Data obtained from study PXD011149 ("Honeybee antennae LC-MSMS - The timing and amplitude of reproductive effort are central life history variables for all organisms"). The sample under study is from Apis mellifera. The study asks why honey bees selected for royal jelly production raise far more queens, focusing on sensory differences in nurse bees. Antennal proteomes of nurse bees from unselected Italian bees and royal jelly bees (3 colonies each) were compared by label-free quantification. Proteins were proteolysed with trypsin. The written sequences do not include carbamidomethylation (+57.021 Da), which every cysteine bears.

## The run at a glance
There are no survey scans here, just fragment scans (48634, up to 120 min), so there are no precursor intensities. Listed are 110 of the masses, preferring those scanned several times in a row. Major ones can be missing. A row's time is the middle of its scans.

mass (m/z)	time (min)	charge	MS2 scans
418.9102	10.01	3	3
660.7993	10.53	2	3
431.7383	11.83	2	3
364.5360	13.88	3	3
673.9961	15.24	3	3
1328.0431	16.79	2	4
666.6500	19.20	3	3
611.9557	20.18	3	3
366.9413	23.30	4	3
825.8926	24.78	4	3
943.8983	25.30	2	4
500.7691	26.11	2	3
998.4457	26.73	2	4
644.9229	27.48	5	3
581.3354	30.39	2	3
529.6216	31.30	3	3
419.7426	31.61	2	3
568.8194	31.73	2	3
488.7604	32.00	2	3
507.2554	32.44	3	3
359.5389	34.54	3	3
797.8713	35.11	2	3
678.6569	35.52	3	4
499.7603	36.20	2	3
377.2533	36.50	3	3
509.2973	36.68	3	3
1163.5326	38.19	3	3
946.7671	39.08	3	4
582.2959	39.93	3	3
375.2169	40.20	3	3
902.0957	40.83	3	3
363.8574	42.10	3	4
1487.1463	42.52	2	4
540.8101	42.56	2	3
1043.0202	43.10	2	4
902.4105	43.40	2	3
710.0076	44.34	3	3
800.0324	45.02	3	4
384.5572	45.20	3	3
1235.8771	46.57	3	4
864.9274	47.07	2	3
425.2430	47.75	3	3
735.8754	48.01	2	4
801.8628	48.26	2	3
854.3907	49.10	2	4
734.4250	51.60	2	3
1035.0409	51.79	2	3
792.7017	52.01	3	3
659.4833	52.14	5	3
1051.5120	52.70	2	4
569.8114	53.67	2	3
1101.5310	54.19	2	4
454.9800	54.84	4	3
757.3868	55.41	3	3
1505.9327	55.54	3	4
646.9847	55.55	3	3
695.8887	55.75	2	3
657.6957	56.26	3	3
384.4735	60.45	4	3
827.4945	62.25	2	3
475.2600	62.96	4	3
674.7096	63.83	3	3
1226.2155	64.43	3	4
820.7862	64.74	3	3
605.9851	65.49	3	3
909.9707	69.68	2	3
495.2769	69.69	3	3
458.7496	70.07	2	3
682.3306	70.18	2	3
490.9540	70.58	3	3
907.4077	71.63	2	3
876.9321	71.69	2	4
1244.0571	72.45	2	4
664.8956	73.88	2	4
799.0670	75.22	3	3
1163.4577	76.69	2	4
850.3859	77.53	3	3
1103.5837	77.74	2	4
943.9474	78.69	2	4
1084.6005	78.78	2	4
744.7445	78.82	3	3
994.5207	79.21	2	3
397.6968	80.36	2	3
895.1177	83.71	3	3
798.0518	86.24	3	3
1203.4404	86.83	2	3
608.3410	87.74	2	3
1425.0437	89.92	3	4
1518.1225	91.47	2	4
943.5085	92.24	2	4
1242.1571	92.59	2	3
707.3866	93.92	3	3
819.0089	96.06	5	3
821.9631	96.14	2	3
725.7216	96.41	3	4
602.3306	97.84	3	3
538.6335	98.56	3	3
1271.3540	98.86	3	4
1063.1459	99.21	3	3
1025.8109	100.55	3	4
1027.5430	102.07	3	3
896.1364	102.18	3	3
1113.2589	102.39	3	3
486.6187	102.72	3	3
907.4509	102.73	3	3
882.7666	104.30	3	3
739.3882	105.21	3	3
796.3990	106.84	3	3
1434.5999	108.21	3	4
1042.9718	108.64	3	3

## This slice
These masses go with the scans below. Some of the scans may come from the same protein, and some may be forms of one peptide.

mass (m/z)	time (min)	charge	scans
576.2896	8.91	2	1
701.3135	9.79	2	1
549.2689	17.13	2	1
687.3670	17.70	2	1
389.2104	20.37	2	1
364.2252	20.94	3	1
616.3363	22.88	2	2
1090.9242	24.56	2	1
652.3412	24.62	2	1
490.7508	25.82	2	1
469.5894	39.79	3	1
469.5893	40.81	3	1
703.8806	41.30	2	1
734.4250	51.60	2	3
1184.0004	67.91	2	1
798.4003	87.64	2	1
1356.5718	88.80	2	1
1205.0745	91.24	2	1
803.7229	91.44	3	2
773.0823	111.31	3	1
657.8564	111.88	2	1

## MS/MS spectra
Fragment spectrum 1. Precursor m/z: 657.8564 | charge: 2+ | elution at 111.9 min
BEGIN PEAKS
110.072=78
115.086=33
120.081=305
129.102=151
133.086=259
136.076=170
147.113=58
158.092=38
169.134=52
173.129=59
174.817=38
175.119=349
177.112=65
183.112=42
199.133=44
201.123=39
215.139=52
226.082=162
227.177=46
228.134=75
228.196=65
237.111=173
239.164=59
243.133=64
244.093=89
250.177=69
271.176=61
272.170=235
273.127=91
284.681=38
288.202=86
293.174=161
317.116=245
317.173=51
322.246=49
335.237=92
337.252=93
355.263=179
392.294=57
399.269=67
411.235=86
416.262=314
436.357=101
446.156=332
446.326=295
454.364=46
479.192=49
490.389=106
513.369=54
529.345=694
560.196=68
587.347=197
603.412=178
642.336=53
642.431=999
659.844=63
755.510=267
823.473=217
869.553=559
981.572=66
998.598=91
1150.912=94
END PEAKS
Identified fragments: nothing assigned
Proposed peptide: unassigned

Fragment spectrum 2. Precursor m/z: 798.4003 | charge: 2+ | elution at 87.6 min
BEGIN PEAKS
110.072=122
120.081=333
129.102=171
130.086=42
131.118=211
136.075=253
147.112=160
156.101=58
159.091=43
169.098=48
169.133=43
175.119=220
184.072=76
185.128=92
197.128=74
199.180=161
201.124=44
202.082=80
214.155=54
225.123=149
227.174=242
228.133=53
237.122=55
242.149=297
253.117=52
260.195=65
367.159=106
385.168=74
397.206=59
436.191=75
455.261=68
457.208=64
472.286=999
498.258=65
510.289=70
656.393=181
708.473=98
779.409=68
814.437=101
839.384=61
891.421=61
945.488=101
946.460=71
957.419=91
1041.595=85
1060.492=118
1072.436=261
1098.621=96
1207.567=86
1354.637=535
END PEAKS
Identified fragments: 175.119 = y1 +R | 472.286 = y4 +PTV | 814.437 = y7 +NLD | 945.488 = y8 +M | 1060.492 = y9 +D | 1207.567 = y10 +F | 1354.637 = y11 +F | 242.149 = b2 +IQ | 455.261 = y4-NH3 | 225.123 = b2-NH3 | 214.155 = a2 | 201.124 = int. TV | 228.133 = int. NL | 120.081 = F immonium
Proposed peptide: IQFFDMNLDPTVR
Conf.: very strong
Protein: Sodium-coupled monocarboxylate transporter 2 isoform X1 (409467, A0A7M7LQ61)

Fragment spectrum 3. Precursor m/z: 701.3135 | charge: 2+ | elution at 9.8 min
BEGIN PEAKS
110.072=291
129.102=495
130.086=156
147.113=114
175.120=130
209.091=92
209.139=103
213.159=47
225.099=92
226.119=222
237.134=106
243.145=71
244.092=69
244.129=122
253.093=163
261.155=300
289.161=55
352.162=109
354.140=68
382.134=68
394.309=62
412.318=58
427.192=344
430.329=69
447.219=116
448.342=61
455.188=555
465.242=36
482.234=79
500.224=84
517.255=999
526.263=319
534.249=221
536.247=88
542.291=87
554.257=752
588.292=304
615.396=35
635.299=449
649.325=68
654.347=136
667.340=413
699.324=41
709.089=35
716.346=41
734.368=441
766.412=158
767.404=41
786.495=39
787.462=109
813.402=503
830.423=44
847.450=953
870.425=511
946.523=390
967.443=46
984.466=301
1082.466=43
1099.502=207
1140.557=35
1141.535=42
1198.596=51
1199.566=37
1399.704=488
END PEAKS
Identified fragments: 175.120 = y1 +R | 289.161 = y2 +N | 517.255 = y4 +PM | 588.292 = y5 +A | 716.346 = y6 +Q | 813.402 = y7 +P | 870.425 = y8 +G | 984.466 = y9 +N | 1099.502 = y10 +D | 500.224 = y4-NH3 | 699.324 = y6-NH3 | 967.443 = y9-NH3 | 1082.466 = y10-NH3
Proposed peptide: SSQDNGPQAPMNR
Conf.: very strong
Protein: T-complex protein 1 subunit eta (550694, A0A7M7H096)
Likely co-fragmented peptide: TTDHVIVTSGENK [z=2] - 147.113 = y1 | 261.155 = y2 | 447.219 = y4 | 455.188 = b4 | 534.249 = y5 | 554.257 = b5 | 635.299 = y6 | 667.340 = b6 | 734.368 = y7 | 766.412 = b7 | 847.450 = y8 | 946.523 = y9 | 1140.557 = b11

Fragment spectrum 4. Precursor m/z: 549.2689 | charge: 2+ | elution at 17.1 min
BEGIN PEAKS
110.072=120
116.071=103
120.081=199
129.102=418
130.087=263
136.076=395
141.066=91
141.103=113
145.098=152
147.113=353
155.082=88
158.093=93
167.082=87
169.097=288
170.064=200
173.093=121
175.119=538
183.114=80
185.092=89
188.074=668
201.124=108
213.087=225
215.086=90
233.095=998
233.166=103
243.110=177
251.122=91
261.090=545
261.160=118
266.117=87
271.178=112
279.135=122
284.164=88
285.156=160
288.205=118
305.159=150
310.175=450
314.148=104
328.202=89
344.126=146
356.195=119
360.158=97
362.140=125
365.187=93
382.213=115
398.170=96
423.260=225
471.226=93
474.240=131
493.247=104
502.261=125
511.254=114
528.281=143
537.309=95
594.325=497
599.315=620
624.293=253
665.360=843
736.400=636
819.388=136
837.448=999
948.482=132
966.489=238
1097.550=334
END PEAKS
Identified fragments: 147.113 = y1 +K | 310.175 = y2 +Y | 423.260 = y3 +L | 537.309 = y4 +N | 594.325 = y5 +G | 665.360 = y6 +A | 736.400 = y7 +A | 837.448 = y8 +T | 966.489 = y9 +E | 261.090 = b2 +ME | 362.140 = b3 +T | 129.102 = y1-H2O | 130.087 = y1-NH3 | 948.482 = y9-H2O | 344.126 = b3-H2O | 233.095 = a2 | 145.098 = int. TA-CO | 155.082 = int. TA-H2O | 173.093 = int. TA | 243.110 = int. AGN | 285.156 = int. GNL | 314.148 = int. AAGN | 356.195 = int. AGNL | 136.076 = Y immonium
Proposed peptide: METAAGNLYK
Conf.: very strong
Protein: Pyruvate dehydrogenase E1 component subunit alpha (551103, A0A7M7H5K1)

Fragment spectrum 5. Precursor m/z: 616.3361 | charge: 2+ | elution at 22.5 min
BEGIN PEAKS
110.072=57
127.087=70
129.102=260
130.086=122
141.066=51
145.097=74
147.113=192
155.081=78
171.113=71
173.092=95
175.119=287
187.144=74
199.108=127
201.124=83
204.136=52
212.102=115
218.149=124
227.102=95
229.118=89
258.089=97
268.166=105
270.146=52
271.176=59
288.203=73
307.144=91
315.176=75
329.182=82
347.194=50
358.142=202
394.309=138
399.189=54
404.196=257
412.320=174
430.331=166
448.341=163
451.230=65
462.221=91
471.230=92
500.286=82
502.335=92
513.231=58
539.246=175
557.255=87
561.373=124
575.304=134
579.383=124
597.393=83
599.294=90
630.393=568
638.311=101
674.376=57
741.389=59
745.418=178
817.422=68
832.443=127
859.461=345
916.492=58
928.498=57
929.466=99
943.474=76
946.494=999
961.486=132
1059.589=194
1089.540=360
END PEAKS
Identified fragments: 175.119 = y1 +R | 288.203 = y2 +L | 502.335 = y4 +TI | 630.393 = y6 +GA | 745.418 = y7 +D | 859.461 = y8 +N | 946.494 = y9 +S | 173.092 = b2 +AT | 271.176 = y2-NH3 | 929.466 = y9-NH3 | 155.081 = b2-H2O | 268.166 = b3-H2O | 145.097 = a2
Proposed peptide: ATISNDGATILR
Conf.: very strong
Protein: T-complex protein 1 subunit eta (550694, A0A7M7H096)

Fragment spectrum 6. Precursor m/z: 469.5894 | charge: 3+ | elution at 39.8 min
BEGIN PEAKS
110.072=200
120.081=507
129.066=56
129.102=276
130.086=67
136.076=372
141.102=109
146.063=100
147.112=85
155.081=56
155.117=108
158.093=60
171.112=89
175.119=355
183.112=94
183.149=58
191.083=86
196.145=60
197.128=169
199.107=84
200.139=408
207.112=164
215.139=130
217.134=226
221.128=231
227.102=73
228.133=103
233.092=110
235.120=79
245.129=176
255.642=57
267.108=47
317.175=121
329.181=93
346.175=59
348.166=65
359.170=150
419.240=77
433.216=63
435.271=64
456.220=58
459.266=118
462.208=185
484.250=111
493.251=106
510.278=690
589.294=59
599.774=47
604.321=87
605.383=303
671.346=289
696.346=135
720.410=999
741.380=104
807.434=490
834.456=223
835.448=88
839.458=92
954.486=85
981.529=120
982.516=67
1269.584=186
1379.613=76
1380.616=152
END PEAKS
Identified fragments: 175.119 = y1 +R | 510.278 = y4 +PHT | 255.642 = y4++ | 720.410 = y6 +PL | 834.456 = y7 +N | 981.529 = y8 +F | 228.133 = b2 +NI | 329.181 = b3 +T | 158.093 = y1-NH3 | 493.251 = y4-NH3 | 200.139 = a2 | 346.175 = int. TPF | 359.170 = int. PFN | 456.220 = int. PFNP | 110.072 = H immonium | 120.081 = F immonium
Proposed peptide: NITPFNPLPHTR
Conf.: very strong
Protein: Pyruvate dehydrogenase E1 component subunit alpha (551103, A0A7M7H5K1)

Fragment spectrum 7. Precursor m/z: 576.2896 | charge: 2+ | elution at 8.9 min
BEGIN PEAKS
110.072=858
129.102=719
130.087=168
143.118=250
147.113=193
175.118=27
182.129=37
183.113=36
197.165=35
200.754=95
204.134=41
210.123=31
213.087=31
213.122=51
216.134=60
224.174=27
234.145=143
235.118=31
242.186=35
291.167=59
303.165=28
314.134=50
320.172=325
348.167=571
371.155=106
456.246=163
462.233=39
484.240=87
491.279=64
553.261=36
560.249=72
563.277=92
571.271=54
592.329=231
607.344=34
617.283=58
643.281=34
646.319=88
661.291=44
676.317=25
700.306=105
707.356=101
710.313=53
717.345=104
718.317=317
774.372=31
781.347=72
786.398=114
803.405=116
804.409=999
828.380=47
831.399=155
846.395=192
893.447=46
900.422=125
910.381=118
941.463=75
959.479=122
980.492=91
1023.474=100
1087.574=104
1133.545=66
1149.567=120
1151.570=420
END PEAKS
Identified fragments: 147.113 = y1 +K | 234.145 = y2 +S | 491.279 = y5 +GIS | 592.329 = y6 +T | 707.356 = y7 +D | 804.409 = y8 +P | 941.463 = y9 +H | 348.167 = b3 +Q[Ammonia-loss]VH | 560.249 = b5 +PD | 661.291 = b6 +T | 718.317 = b7 +G | 831.399 = b8 +I | 129.102 = y1-H2O | 130.087 = y1-NH3 | 216.134 = y2-H2O | 303.165 = y3-H2O | 786.398 = y8-H2O | 462.233 = y9-H2O++ | 643.281 = b6-H2O | 700.306 = b7-H2O | 900.422 = b9-H2O | 183.113 = a2 | 320.172 = a3 | 803.405 = a8 | 1151.570 = precursor | 213.087 = int. PD | 235.118 = int. HP | 314.134 = int. PDT | 371.155 = int. PDTG | 484.240 = int. PDTGI | 571.271 = int. PDTGIS | 110.072 = H immonium
Proposed peptide: Q[Ammonia-loss]VHPDTGISSK
Conf.: moderate
Protein: Histone H2B (724633, A0A088A0N5), if the peptide is right

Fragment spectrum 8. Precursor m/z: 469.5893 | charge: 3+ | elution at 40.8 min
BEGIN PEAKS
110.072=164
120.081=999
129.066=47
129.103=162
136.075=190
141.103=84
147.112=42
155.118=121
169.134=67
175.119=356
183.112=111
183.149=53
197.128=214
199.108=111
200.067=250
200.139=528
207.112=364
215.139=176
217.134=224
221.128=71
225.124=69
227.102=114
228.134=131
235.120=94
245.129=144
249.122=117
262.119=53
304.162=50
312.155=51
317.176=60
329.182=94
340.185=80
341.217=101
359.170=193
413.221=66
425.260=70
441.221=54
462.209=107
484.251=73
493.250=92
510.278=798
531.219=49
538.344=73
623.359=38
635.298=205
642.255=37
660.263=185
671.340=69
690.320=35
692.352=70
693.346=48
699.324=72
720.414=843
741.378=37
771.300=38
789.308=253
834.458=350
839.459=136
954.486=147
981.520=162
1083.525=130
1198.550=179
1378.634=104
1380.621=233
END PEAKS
The same precursor as scan 6. The peaks in common include scan 6's b2, b3, y1, y4, y6, y7 and y8.
Identified fragments: 175.119 = y1 +R | 413.221 = y3 +HT | 510.278 = y4 +P | 623.359 = y5 +L | 720.414 = y6 +P | 834.458 = y7 +N | 981.520 = y8 +F | 228.134 = b2 +NI | 329.182 = b3 +T | 493.250 = y4-NH3 | 312.155 = b3-NH3 | 200.139 = a2 | 197.128 = int. IT-H2O | 199.108 = int. TP | 215.139 = int. IT | 217.134 = int. PF-CO | 235.120 = int. PH | 245.129 = int. PF | 262.119 = int. FN | 359.170 = int. PFN | 110.072 = H immonium | 120.081 = F immonium
Proposed peptide: NITPFNPLPHTR
Conf.: very strong
Protein: Pyruvate dehydrogenase E1 component subunit alpha (551103, A0A7M7H5K1)

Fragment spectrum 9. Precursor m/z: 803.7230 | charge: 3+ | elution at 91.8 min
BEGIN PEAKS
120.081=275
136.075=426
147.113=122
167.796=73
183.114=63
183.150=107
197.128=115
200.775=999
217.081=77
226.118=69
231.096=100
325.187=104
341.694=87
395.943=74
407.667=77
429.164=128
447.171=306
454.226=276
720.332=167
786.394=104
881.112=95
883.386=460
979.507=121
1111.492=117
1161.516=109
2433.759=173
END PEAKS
Identified fragments: 147.113 = y1 +K | 720.332 = y6 | 883.386 = y7 +Y | 1111.492 = y9 +DI | 217.081 = b2 +TD | 447.171 = b4 +TE | 429.164 = b4-H2O | 325.187 = int. PLN | 454.226 = int. PLNE | 136.075 = Y immonium
Proposed peptide: TDTEIPLNELTADIYANCVEK
Conf.: strong
Protein: Pyruvate dehydrogenase E1 component subunit alpha (551103, A0A7M7H5K1)

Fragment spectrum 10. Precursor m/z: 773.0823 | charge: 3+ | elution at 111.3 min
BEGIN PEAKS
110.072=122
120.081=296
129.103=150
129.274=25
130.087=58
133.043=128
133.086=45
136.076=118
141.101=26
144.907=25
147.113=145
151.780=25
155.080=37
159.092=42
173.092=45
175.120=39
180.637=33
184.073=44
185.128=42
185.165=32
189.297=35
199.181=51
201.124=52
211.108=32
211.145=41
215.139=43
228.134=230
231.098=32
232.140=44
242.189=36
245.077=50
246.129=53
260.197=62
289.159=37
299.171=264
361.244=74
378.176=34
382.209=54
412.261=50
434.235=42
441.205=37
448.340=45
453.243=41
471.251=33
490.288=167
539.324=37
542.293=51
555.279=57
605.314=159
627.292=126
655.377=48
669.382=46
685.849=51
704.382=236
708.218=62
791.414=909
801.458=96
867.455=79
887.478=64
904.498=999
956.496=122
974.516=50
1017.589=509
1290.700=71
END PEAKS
Identified fragments: 147.113 = y1 +K | 260.197 = y2 +I | 361.244 = y3 +T | 490.288 = y4 +E | 605.314 = y5 +D | 704.382 = y6 +V | 791.414 = y7 +S | 904.498 = y8 +L | 1017.589 = y9 +I | 1290.700 = y11 +CL | 867.455 = y16++ | 228.134 = b2 +IN | 299.171 = b3 +A | 655.377 = b7 | 956.496 = b10 +TEA | 129.103 = y1-H2O | 130.087 = y1-NH3 | 887.478 = y8-NH3 | 211.108 = b2-NH3 | 155.080 = int. TA-H2O | 173.092 = int. TA | 185.128 = int. AL | 201.124 = int. LS | 215.139 = int. LT | 231.098 = int. TE | 245.077 = int. DE | 133.043 = C(cam) immonium
Proposed peptide: INALTAATEAACLILSVDETIK
Conf.: very strong
Protein: T-complex protein 1 subunit eta (550694, A0A7M7H096)

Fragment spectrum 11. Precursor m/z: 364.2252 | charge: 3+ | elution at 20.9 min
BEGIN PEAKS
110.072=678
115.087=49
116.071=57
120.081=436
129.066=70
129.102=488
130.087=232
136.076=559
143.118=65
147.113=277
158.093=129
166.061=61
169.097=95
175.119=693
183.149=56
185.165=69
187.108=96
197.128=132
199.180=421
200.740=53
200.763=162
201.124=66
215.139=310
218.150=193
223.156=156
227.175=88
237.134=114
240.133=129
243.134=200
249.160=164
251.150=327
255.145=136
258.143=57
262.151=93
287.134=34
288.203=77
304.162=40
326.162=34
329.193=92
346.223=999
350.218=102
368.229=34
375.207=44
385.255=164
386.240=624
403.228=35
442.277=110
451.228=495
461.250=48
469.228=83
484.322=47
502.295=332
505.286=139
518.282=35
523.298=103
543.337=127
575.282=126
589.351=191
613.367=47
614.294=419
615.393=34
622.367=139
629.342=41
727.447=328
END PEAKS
Identified fragments: 147.113 = y1 +K | 218.150 = y2 +A | 386.240 = y4 +PA | 523.298 = y5 +H | 262.151 = y5++ | 622.367 = y6 +V | 368.229 = y7++ +I | 227.175 = b2 +LL | 129.102 = y1-H2O | 130.087 = y1-NH3 | 201.124 = y2-NH3 | 199.180 = a2 | 240.133 = int. PAA | 350.218 = int. IVH | 110.072 = H immonium
Proposed peptide: LLEIVHPAAK
Conf.: very strong
Protein: T-complex protein 1 subunit eta (550694, A0A7M7H096)

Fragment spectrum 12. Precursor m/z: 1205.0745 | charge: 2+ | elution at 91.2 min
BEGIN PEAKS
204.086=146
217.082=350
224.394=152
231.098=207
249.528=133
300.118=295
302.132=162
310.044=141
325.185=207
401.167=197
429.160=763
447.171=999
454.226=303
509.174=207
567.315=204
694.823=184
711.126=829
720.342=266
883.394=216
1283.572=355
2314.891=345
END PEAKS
The same neutral mass as scan 9, at another charge. The peaks in common include scan 9's b2, b4 and y7.
Identified fragments: 883.394 = y7 | 217.082 = b2 +TD | 447.171 = b4 +TE | 300.118 = b3-H2O | 429.160 = b4-H2O | 231.098 = int. TE | 325.185 = int. PLN | 454.226 = int. PLNE | 567.315 = int. PLNEL
Proposed peptide: TDTEIPLNELTADIYANCVEK
Conf.: strong
Protein: Pyruvate dehydrogenase E1 component subunit alpha (551103, A0A7M7H5K1)

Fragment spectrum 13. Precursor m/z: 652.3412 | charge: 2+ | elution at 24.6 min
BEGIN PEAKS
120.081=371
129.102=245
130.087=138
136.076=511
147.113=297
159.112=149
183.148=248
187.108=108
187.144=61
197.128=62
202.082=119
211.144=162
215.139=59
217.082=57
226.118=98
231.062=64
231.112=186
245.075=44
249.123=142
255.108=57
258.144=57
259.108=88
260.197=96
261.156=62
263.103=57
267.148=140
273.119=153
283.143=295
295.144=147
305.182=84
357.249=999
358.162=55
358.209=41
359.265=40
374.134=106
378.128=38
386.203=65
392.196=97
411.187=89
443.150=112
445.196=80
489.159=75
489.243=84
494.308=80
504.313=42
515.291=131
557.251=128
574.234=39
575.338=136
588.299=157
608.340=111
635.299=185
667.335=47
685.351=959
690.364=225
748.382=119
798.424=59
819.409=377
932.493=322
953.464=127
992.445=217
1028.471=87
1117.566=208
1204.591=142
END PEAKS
Identified fragments: 147.113 = y1 +K | 359.265 = y3 +LV | 575.338 = y5 +SE | 690.364 = y6 +D | 819.409 = y7 +E | 932.493 = y8 +L | 1117.566 = y11 +GGA | 187.108 = b2 +VS | 129.102 = y1-H2O | 130.087 = y1-NH3 | 226.118 = b3-H2O | 283.143 = b4-H2O | 159.112 = a2 | 202.082 = int. SGG | 273.119 = int. SGGA | 358.162 = int. LED
Proposed peptide: VSGGALEDSELVK
Conf.: very strong
Protein: T-complex protein 1 subunit eta (550694, A0A7M7H096)

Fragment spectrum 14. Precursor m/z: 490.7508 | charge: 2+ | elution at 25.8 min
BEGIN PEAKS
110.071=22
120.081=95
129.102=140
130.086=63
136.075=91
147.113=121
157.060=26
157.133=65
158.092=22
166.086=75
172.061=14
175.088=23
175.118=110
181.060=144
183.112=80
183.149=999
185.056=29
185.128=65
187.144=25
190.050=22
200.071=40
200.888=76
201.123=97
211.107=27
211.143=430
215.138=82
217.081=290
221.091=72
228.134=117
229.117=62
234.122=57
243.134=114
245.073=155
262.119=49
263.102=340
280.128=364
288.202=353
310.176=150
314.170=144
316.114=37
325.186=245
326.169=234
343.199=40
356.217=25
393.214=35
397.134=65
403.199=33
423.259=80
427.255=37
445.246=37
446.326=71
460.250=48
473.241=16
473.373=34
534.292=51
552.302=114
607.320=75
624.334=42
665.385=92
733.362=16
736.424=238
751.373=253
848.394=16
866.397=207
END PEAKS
Identified fragments: 147.113 = y1 +K | 310.176 = y2 +Y | 423.259 = y3 +L | 552.302 = y4 +E | 665.385 = y5 +I | 736.424 = y6 +A | 245.073 = b2 +DE | 316.114 = b3 +A | 129.102 = y1-H2O | 130.086 = y1-NH3 | 534.292 = y4-H2O | 217.081 = a2 | 314.170 = int. EAI | 356.217 = int. IEL | 427.255 = int. AIEL | 136.075 = Y immonium
Proposed peptide: DEAIELYK
Conf.: very strong
Protein: Pyruvate dehydrogenase E1 component subunit alpha (551103, A0A7M7H5K1)

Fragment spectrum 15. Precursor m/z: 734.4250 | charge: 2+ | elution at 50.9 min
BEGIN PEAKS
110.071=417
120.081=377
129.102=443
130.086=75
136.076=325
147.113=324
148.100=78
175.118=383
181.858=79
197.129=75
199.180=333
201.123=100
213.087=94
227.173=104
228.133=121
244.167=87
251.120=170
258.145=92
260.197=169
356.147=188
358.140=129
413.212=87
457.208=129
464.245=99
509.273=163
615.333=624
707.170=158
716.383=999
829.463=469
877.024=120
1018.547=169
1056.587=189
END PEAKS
Identified fragments: 147.113 = y1 +K | 260.197 = y2 +I | 615.333 = y5 +PEE | 716.383 = y6 +T | 829.463 = y7 +I | 1056.587 = y9 +NL | 227.173 = b2 +IL | 129.102 = y1-H2O | 130.086 = y1-NH3 | 509.273 = b5-NH3 | 199.180 = a2 | 228.133 = int. LN | 413.212 = int. LNAN
Proposed peptide: ILNANLITPEEIK
Conf.: very strong
Protein: Pyruvate dehydrogenase E1 component subunit alpha (551103, A0A7M7H5K1)

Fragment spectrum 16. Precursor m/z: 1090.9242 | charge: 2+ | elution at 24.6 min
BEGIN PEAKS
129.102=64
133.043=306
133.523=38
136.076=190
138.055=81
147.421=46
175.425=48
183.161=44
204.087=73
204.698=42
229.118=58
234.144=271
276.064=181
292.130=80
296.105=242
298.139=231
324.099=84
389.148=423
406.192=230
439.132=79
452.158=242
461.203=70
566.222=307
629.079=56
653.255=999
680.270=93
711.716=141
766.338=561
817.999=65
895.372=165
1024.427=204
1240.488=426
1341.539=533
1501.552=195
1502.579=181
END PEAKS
Identified fragments: 234.144 = y2 +SK | 406.192 = y4 +GD | 566.222 = y5 +C | 653.255 = y6 +S | 766.338 = y7 +L | 895.372 = y8 +E | 1024.427 = y9 +E | 1240.488 = y11 +SE | 1341.539 = y12 +T | 229.118 = b2 +LD | 389.148 = b3 +C | 680.270 = b5 +YQ | 129.102 = y1-H2O | 276.064 = int. DC | 292.130 = int. YQ | 296.105 = int. CY-CO | 324.099 = int. CY | 452.158 = int. CYQ | 133.043 = C(cam) immonium | 136.076 = Y immonium
Proposed peptide: LDCYQCTSEEELSCGDSK
Conf.: very strong
Protein: Uncharacterized protein LOC725645 isoform X1 (725645, A0A7M7LQN4)

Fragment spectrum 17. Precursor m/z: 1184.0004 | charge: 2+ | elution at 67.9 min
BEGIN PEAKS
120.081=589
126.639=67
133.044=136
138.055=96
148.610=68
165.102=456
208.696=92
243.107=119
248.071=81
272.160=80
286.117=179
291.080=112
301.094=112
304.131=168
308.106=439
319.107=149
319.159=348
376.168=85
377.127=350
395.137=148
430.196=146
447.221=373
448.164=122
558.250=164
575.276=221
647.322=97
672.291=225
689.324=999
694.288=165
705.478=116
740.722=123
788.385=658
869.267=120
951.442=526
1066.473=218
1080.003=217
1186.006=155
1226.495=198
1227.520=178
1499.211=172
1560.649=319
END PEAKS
Identified fragments: 319.159 = y3 +GDK | 447.221 = y4 +Q | 575.276 = y5 +Q | 689.324 = y6 +N | 788.385 = y7 +V | 951.442 = y8 +Y | 1066.473 = y9 +D | 1226.495 = y10 +C | 1560.649 = y13 +GNY | 308.106 = b2 +FC | 395.137 = b3 +S | 694.288 = b6 +ALD | 430.196 = y4-NH3 | 558.250 = y5-NH3 | 672.291 = y6-NH3 | 377.127 = b3-H2O | 448.164 = b4-H2O | 243.107 = int. NQ | 248.071 = int. CS | 272.160 = int. SAL | 301.094 = int. CSA-H2O | 319.107 = int. CSA | 120.081 = F immonium | 133.044 = C(cam) immonium
Proposed peptide: FCSALDLGNYCDYVNQQGDK
Conf.: very strong
Protein: Uncharacterized protein LOC725645 isoform X1 (725645, A0A7M7LQN4)

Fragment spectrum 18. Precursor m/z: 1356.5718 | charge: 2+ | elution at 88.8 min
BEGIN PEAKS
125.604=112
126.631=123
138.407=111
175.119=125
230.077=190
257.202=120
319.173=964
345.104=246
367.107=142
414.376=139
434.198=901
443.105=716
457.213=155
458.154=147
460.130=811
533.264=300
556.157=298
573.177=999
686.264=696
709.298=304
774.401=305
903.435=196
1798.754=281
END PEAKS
Identified fragments: nothing assigned
Proposed peptide: no confident match

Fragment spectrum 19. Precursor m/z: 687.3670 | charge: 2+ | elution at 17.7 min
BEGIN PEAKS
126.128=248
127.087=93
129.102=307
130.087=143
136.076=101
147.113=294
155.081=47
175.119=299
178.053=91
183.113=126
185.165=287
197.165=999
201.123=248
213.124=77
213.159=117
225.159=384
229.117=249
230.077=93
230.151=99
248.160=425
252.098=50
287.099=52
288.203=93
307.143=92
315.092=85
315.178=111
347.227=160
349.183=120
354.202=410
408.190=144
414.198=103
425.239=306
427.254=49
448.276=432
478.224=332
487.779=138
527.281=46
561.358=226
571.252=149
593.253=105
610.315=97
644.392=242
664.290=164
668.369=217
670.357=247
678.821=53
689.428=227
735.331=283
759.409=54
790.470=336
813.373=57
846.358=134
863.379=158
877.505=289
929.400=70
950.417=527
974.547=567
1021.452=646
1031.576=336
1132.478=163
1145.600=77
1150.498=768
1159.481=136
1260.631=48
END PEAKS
Identified fragments: 147.113 = y1 +K | 248.160 = y2 +T | 347.227 = y3 +V | 448.276 = y4 +T | 561.358 = y5 +I | 689.428 = y6 +Q | 790.470 = y7 +T | 877.505 = y8 +S | 974.547 = y9 +P | 487.779 = y9++ | 1031.576 = y10 +G | 1145.600 = y11 +N | 1260.631 = y12 +D | 229.117 = b2 +LD | 813.373 = b8 | 129.102 = y1-H2O | 130.087 = y1-NH3 | 230.151 = y2-H2O | 201.123 = a2 | 287.099 = int. DNG | 414.198 = int. PSTQ | 527.281 = int. PSTQI
Proposed peptide: LDNGPSTQITVTK
Conf.: very strong
Protein: Pyruvate dehydrogenase E1 component subunit alpha (551103, A0A7M7H5K1)

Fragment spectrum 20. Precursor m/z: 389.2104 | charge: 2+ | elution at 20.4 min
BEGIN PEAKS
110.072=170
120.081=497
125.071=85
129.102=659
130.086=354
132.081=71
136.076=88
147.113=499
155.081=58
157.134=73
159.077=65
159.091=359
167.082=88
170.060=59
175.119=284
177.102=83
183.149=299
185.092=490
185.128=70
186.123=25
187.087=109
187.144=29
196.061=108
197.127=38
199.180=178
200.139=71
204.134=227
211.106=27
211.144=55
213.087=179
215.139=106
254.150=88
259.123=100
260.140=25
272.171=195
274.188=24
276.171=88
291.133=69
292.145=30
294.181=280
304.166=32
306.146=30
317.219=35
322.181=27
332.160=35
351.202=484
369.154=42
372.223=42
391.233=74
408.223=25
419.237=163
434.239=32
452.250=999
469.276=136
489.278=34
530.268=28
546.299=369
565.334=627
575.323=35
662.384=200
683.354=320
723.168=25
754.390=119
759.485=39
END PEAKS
Identified fragments: 147.113 = y1 +K | 294.181 = y2 +F | 351.202 = y3 +G | 452.250 = y4 +T | 565.334 = y5 +I | 662.384 = y6 +P | 213.087 = b2 +DP | 129.102 = y1-H2O | 130.086 = y1-NH3 | 276.171 = y2-H2O | 434.239 = y4-H2O | 185.092 = a2 | 159.077 = int. TG | 183.149 = int. PI-CO | 187.144 = int. IT-CO | 197.127 = int. IT-H2O | 211.144 = int. PI | 215.139 = int. IT | 306.146 = int. TGF | 120.081 = F immonium
Proposed peptide: DPITGFK
Conf.: very strong
Protein: Pyruvate dehydrogenase E1 component subunit alpha (551103, A0A7M7H5K1)

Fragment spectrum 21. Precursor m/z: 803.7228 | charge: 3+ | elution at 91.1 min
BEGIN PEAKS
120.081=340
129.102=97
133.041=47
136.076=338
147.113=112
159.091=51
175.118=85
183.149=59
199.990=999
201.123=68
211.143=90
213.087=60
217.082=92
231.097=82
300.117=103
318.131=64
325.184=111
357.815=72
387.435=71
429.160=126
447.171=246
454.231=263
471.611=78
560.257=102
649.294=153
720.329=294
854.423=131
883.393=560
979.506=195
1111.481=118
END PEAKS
Same precursor as scan 9. Shared peaks include scan 9's b2, b4, y1, y6 and y7.
Identified fragments: 147.113 = y1 +K | 649.294 = y5 | 720.329 = y6 +A | 883.393 = y7 +Y | 217.082 = b2 +TD | 318.131 = b3 +T | 447.171 = b4 +E | 560.257 = b5 +I | 129.102 = y1-H2O | 300.117 = b3-H2O | 429.160 = b4-H2O | 183.149 = int. IP-CO | 211.143 = int. IP | 213.087 = int. TE-H2O | 231.097 = int. TE | 325.184 = int. PLN | 454.231 = int. PLNE | 133.041 = C(cam) immonium | 136.076 = Y immonium
Proposed peptide: TDTEIPLNELTADIYANCVEK
Conf.: strong
Protein: Pyruvate dehydrogenase E1 component subunit alpha (551103, A0A7M7H5K1)

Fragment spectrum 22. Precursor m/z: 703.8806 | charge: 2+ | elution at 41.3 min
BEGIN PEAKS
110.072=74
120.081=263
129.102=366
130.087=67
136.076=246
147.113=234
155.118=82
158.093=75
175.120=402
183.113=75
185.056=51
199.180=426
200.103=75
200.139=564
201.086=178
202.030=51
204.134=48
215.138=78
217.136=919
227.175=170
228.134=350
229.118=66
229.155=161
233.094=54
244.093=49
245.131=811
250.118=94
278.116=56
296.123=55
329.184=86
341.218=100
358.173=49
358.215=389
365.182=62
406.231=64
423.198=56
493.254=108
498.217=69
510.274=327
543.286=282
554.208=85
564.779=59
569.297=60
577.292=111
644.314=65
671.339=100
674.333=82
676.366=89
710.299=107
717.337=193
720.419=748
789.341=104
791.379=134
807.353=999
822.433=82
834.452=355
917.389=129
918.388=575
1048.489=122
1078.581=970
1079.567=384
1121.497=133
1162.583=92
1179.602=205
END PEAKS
The same neutral mass as scan 6, at another charge, but 2 min later. Recurring here: scan 6's b2, b3, y1, y4, y6 and y7.
Identified fragments: 175.120 = y1 +R | 510.274 = y4 +PHT | 720.419 = y6 +PL | 834.452 = y7 +N | 1078.581 = y9 +PF | 228.134 = b2 +NI | 329.184 = b3 +T | 158.093 = y1-NH3 | 493.254 = y4-NH3 | 1162.583 = y10-NH3 | 200.139 = a2 | 110.072 = H immonium | 120.081 = F immonium
Proposed peptide: NITPFNPLPHTR
Conf.: very strong
Protein: Pyruvate dehydrogenase E1 component subunit alpha (551103, A0A7M7H5K1)

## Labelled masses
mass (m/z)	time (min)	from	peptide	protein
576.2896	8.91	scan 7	Q[Ammonia-loss]VHPDTGISSK (uncertain)	Histone H2B (A0A088A0N5), if the peptide is right
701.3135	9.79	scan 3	SSQDNGPQAPMNR	T-complex protein 1 subunit eta (A0A7M7H096)
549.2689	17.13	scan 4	METAAGNLYK	Pyruvate dehydrogenase E1 component subunit alpha (A0A7M7H5K1)
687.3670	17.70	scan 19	LDNGPSTQITVTK	Pyruvate dehydrogenase E1 component subunit alpha (A0A7M7H5K1)
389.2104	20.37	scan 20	DPITGFK	Pyruvate dehydrogenase E1 component subunit alpha (A0A7M7H5K1)
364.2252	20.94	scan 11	LLEIVHPAAK	T-complex protein 1 subunit eta (A0A7M7H096)
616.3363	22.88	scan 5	ATISNDGATILR	T-complex protein 1 subunit eta (A0A7M7H096)
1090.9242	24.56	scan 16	LDCYQCTSEEELSCGDSK	Uncharacterized protein LOC725645 isoform X1 (A0A7M7LQN4)
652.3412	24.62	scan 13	VSGGALEDSELVK	T-complex protein 1 subunit eta (A0A7M7H096)
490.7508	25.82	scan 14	DEAIELYK	Pyruvate dehydrogenase E1 component subunit alpha (A0A7M7H5K1)
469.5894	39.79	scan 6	NITPFNPLPHTR	Pyruvate dehydrogenase E1 component subunit alpha (A0A7M7H5K1)
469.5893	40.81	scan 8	NITPFNPLPHTR	Pyruvate dehydrogenase E1 component subunit alpha (A0A7M7H5K1)
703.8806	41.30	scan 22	NITPFNPLPHTR	Pyruvate dehydrogenase E1 component subunit alpha (A0A7M7H5K1)
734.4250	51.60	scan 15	ILNANLITPEEIK	Pyruvate dehydrogenase E1 component subunit alpha (A0A7M7H5K1)
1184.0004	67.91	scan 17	FCSALDLGNYCDYVNQQGDK	Uncharacterized protein LOC725645 isoform X1 (A0A7M7LQN4)
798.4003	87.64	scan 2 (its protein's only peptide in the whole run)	IQFFDMNLDPTVR	Sodium-coupled monocarboxylate transporter 2 isoform X1 (A0A7M7LQ61) (rests on one peptide)
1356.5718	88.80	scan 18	not assigned	-
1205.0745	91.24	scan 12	TDTEIPLNELTADIYANCVEK	Pyruvate dehydrogenase E1 component subunit alpha (A0A7M7H5K1)
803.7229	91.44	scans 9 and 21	TDTEIPLNELTADIYANCVEK	Pyruvate dehydrogenase E1 component subunit alpha (A0A7M7H5K1)
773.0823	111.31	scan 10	INALTAATEAACLILSVDETIK	T-complex protein 1 subunit eta (A0A7M7H096)
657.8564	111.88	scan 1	not assigned	-

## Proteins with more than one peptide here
- Scans 3, 5, 10, 11 and 13: 5 peptides of T-complex protein 1 subunit eta (550694, A0A7M7H096). These scans cover residues 55-76, 199-211, 499-520 and 524-536 of its 542 residues.
- Scans 4, 6, 8, 9, 12, 14, 15, 19, 20, 21 and 22: 7 peptides of Pyruvate dehydrogenase E1 component subunit alpha (551103, A0A7M7H5K1). These scans cover residues 51-71, 79-88, 320-326, 329-341, 360-380 and 384-395 of its 402 residues.
- Scans 16 and 17: 2 peptides of Uncharacterized protein LOC725645 isoform X1 (725645, A0A7M7LQN4). These scans cover residues 78-95 and 131-150 of its 193 residues.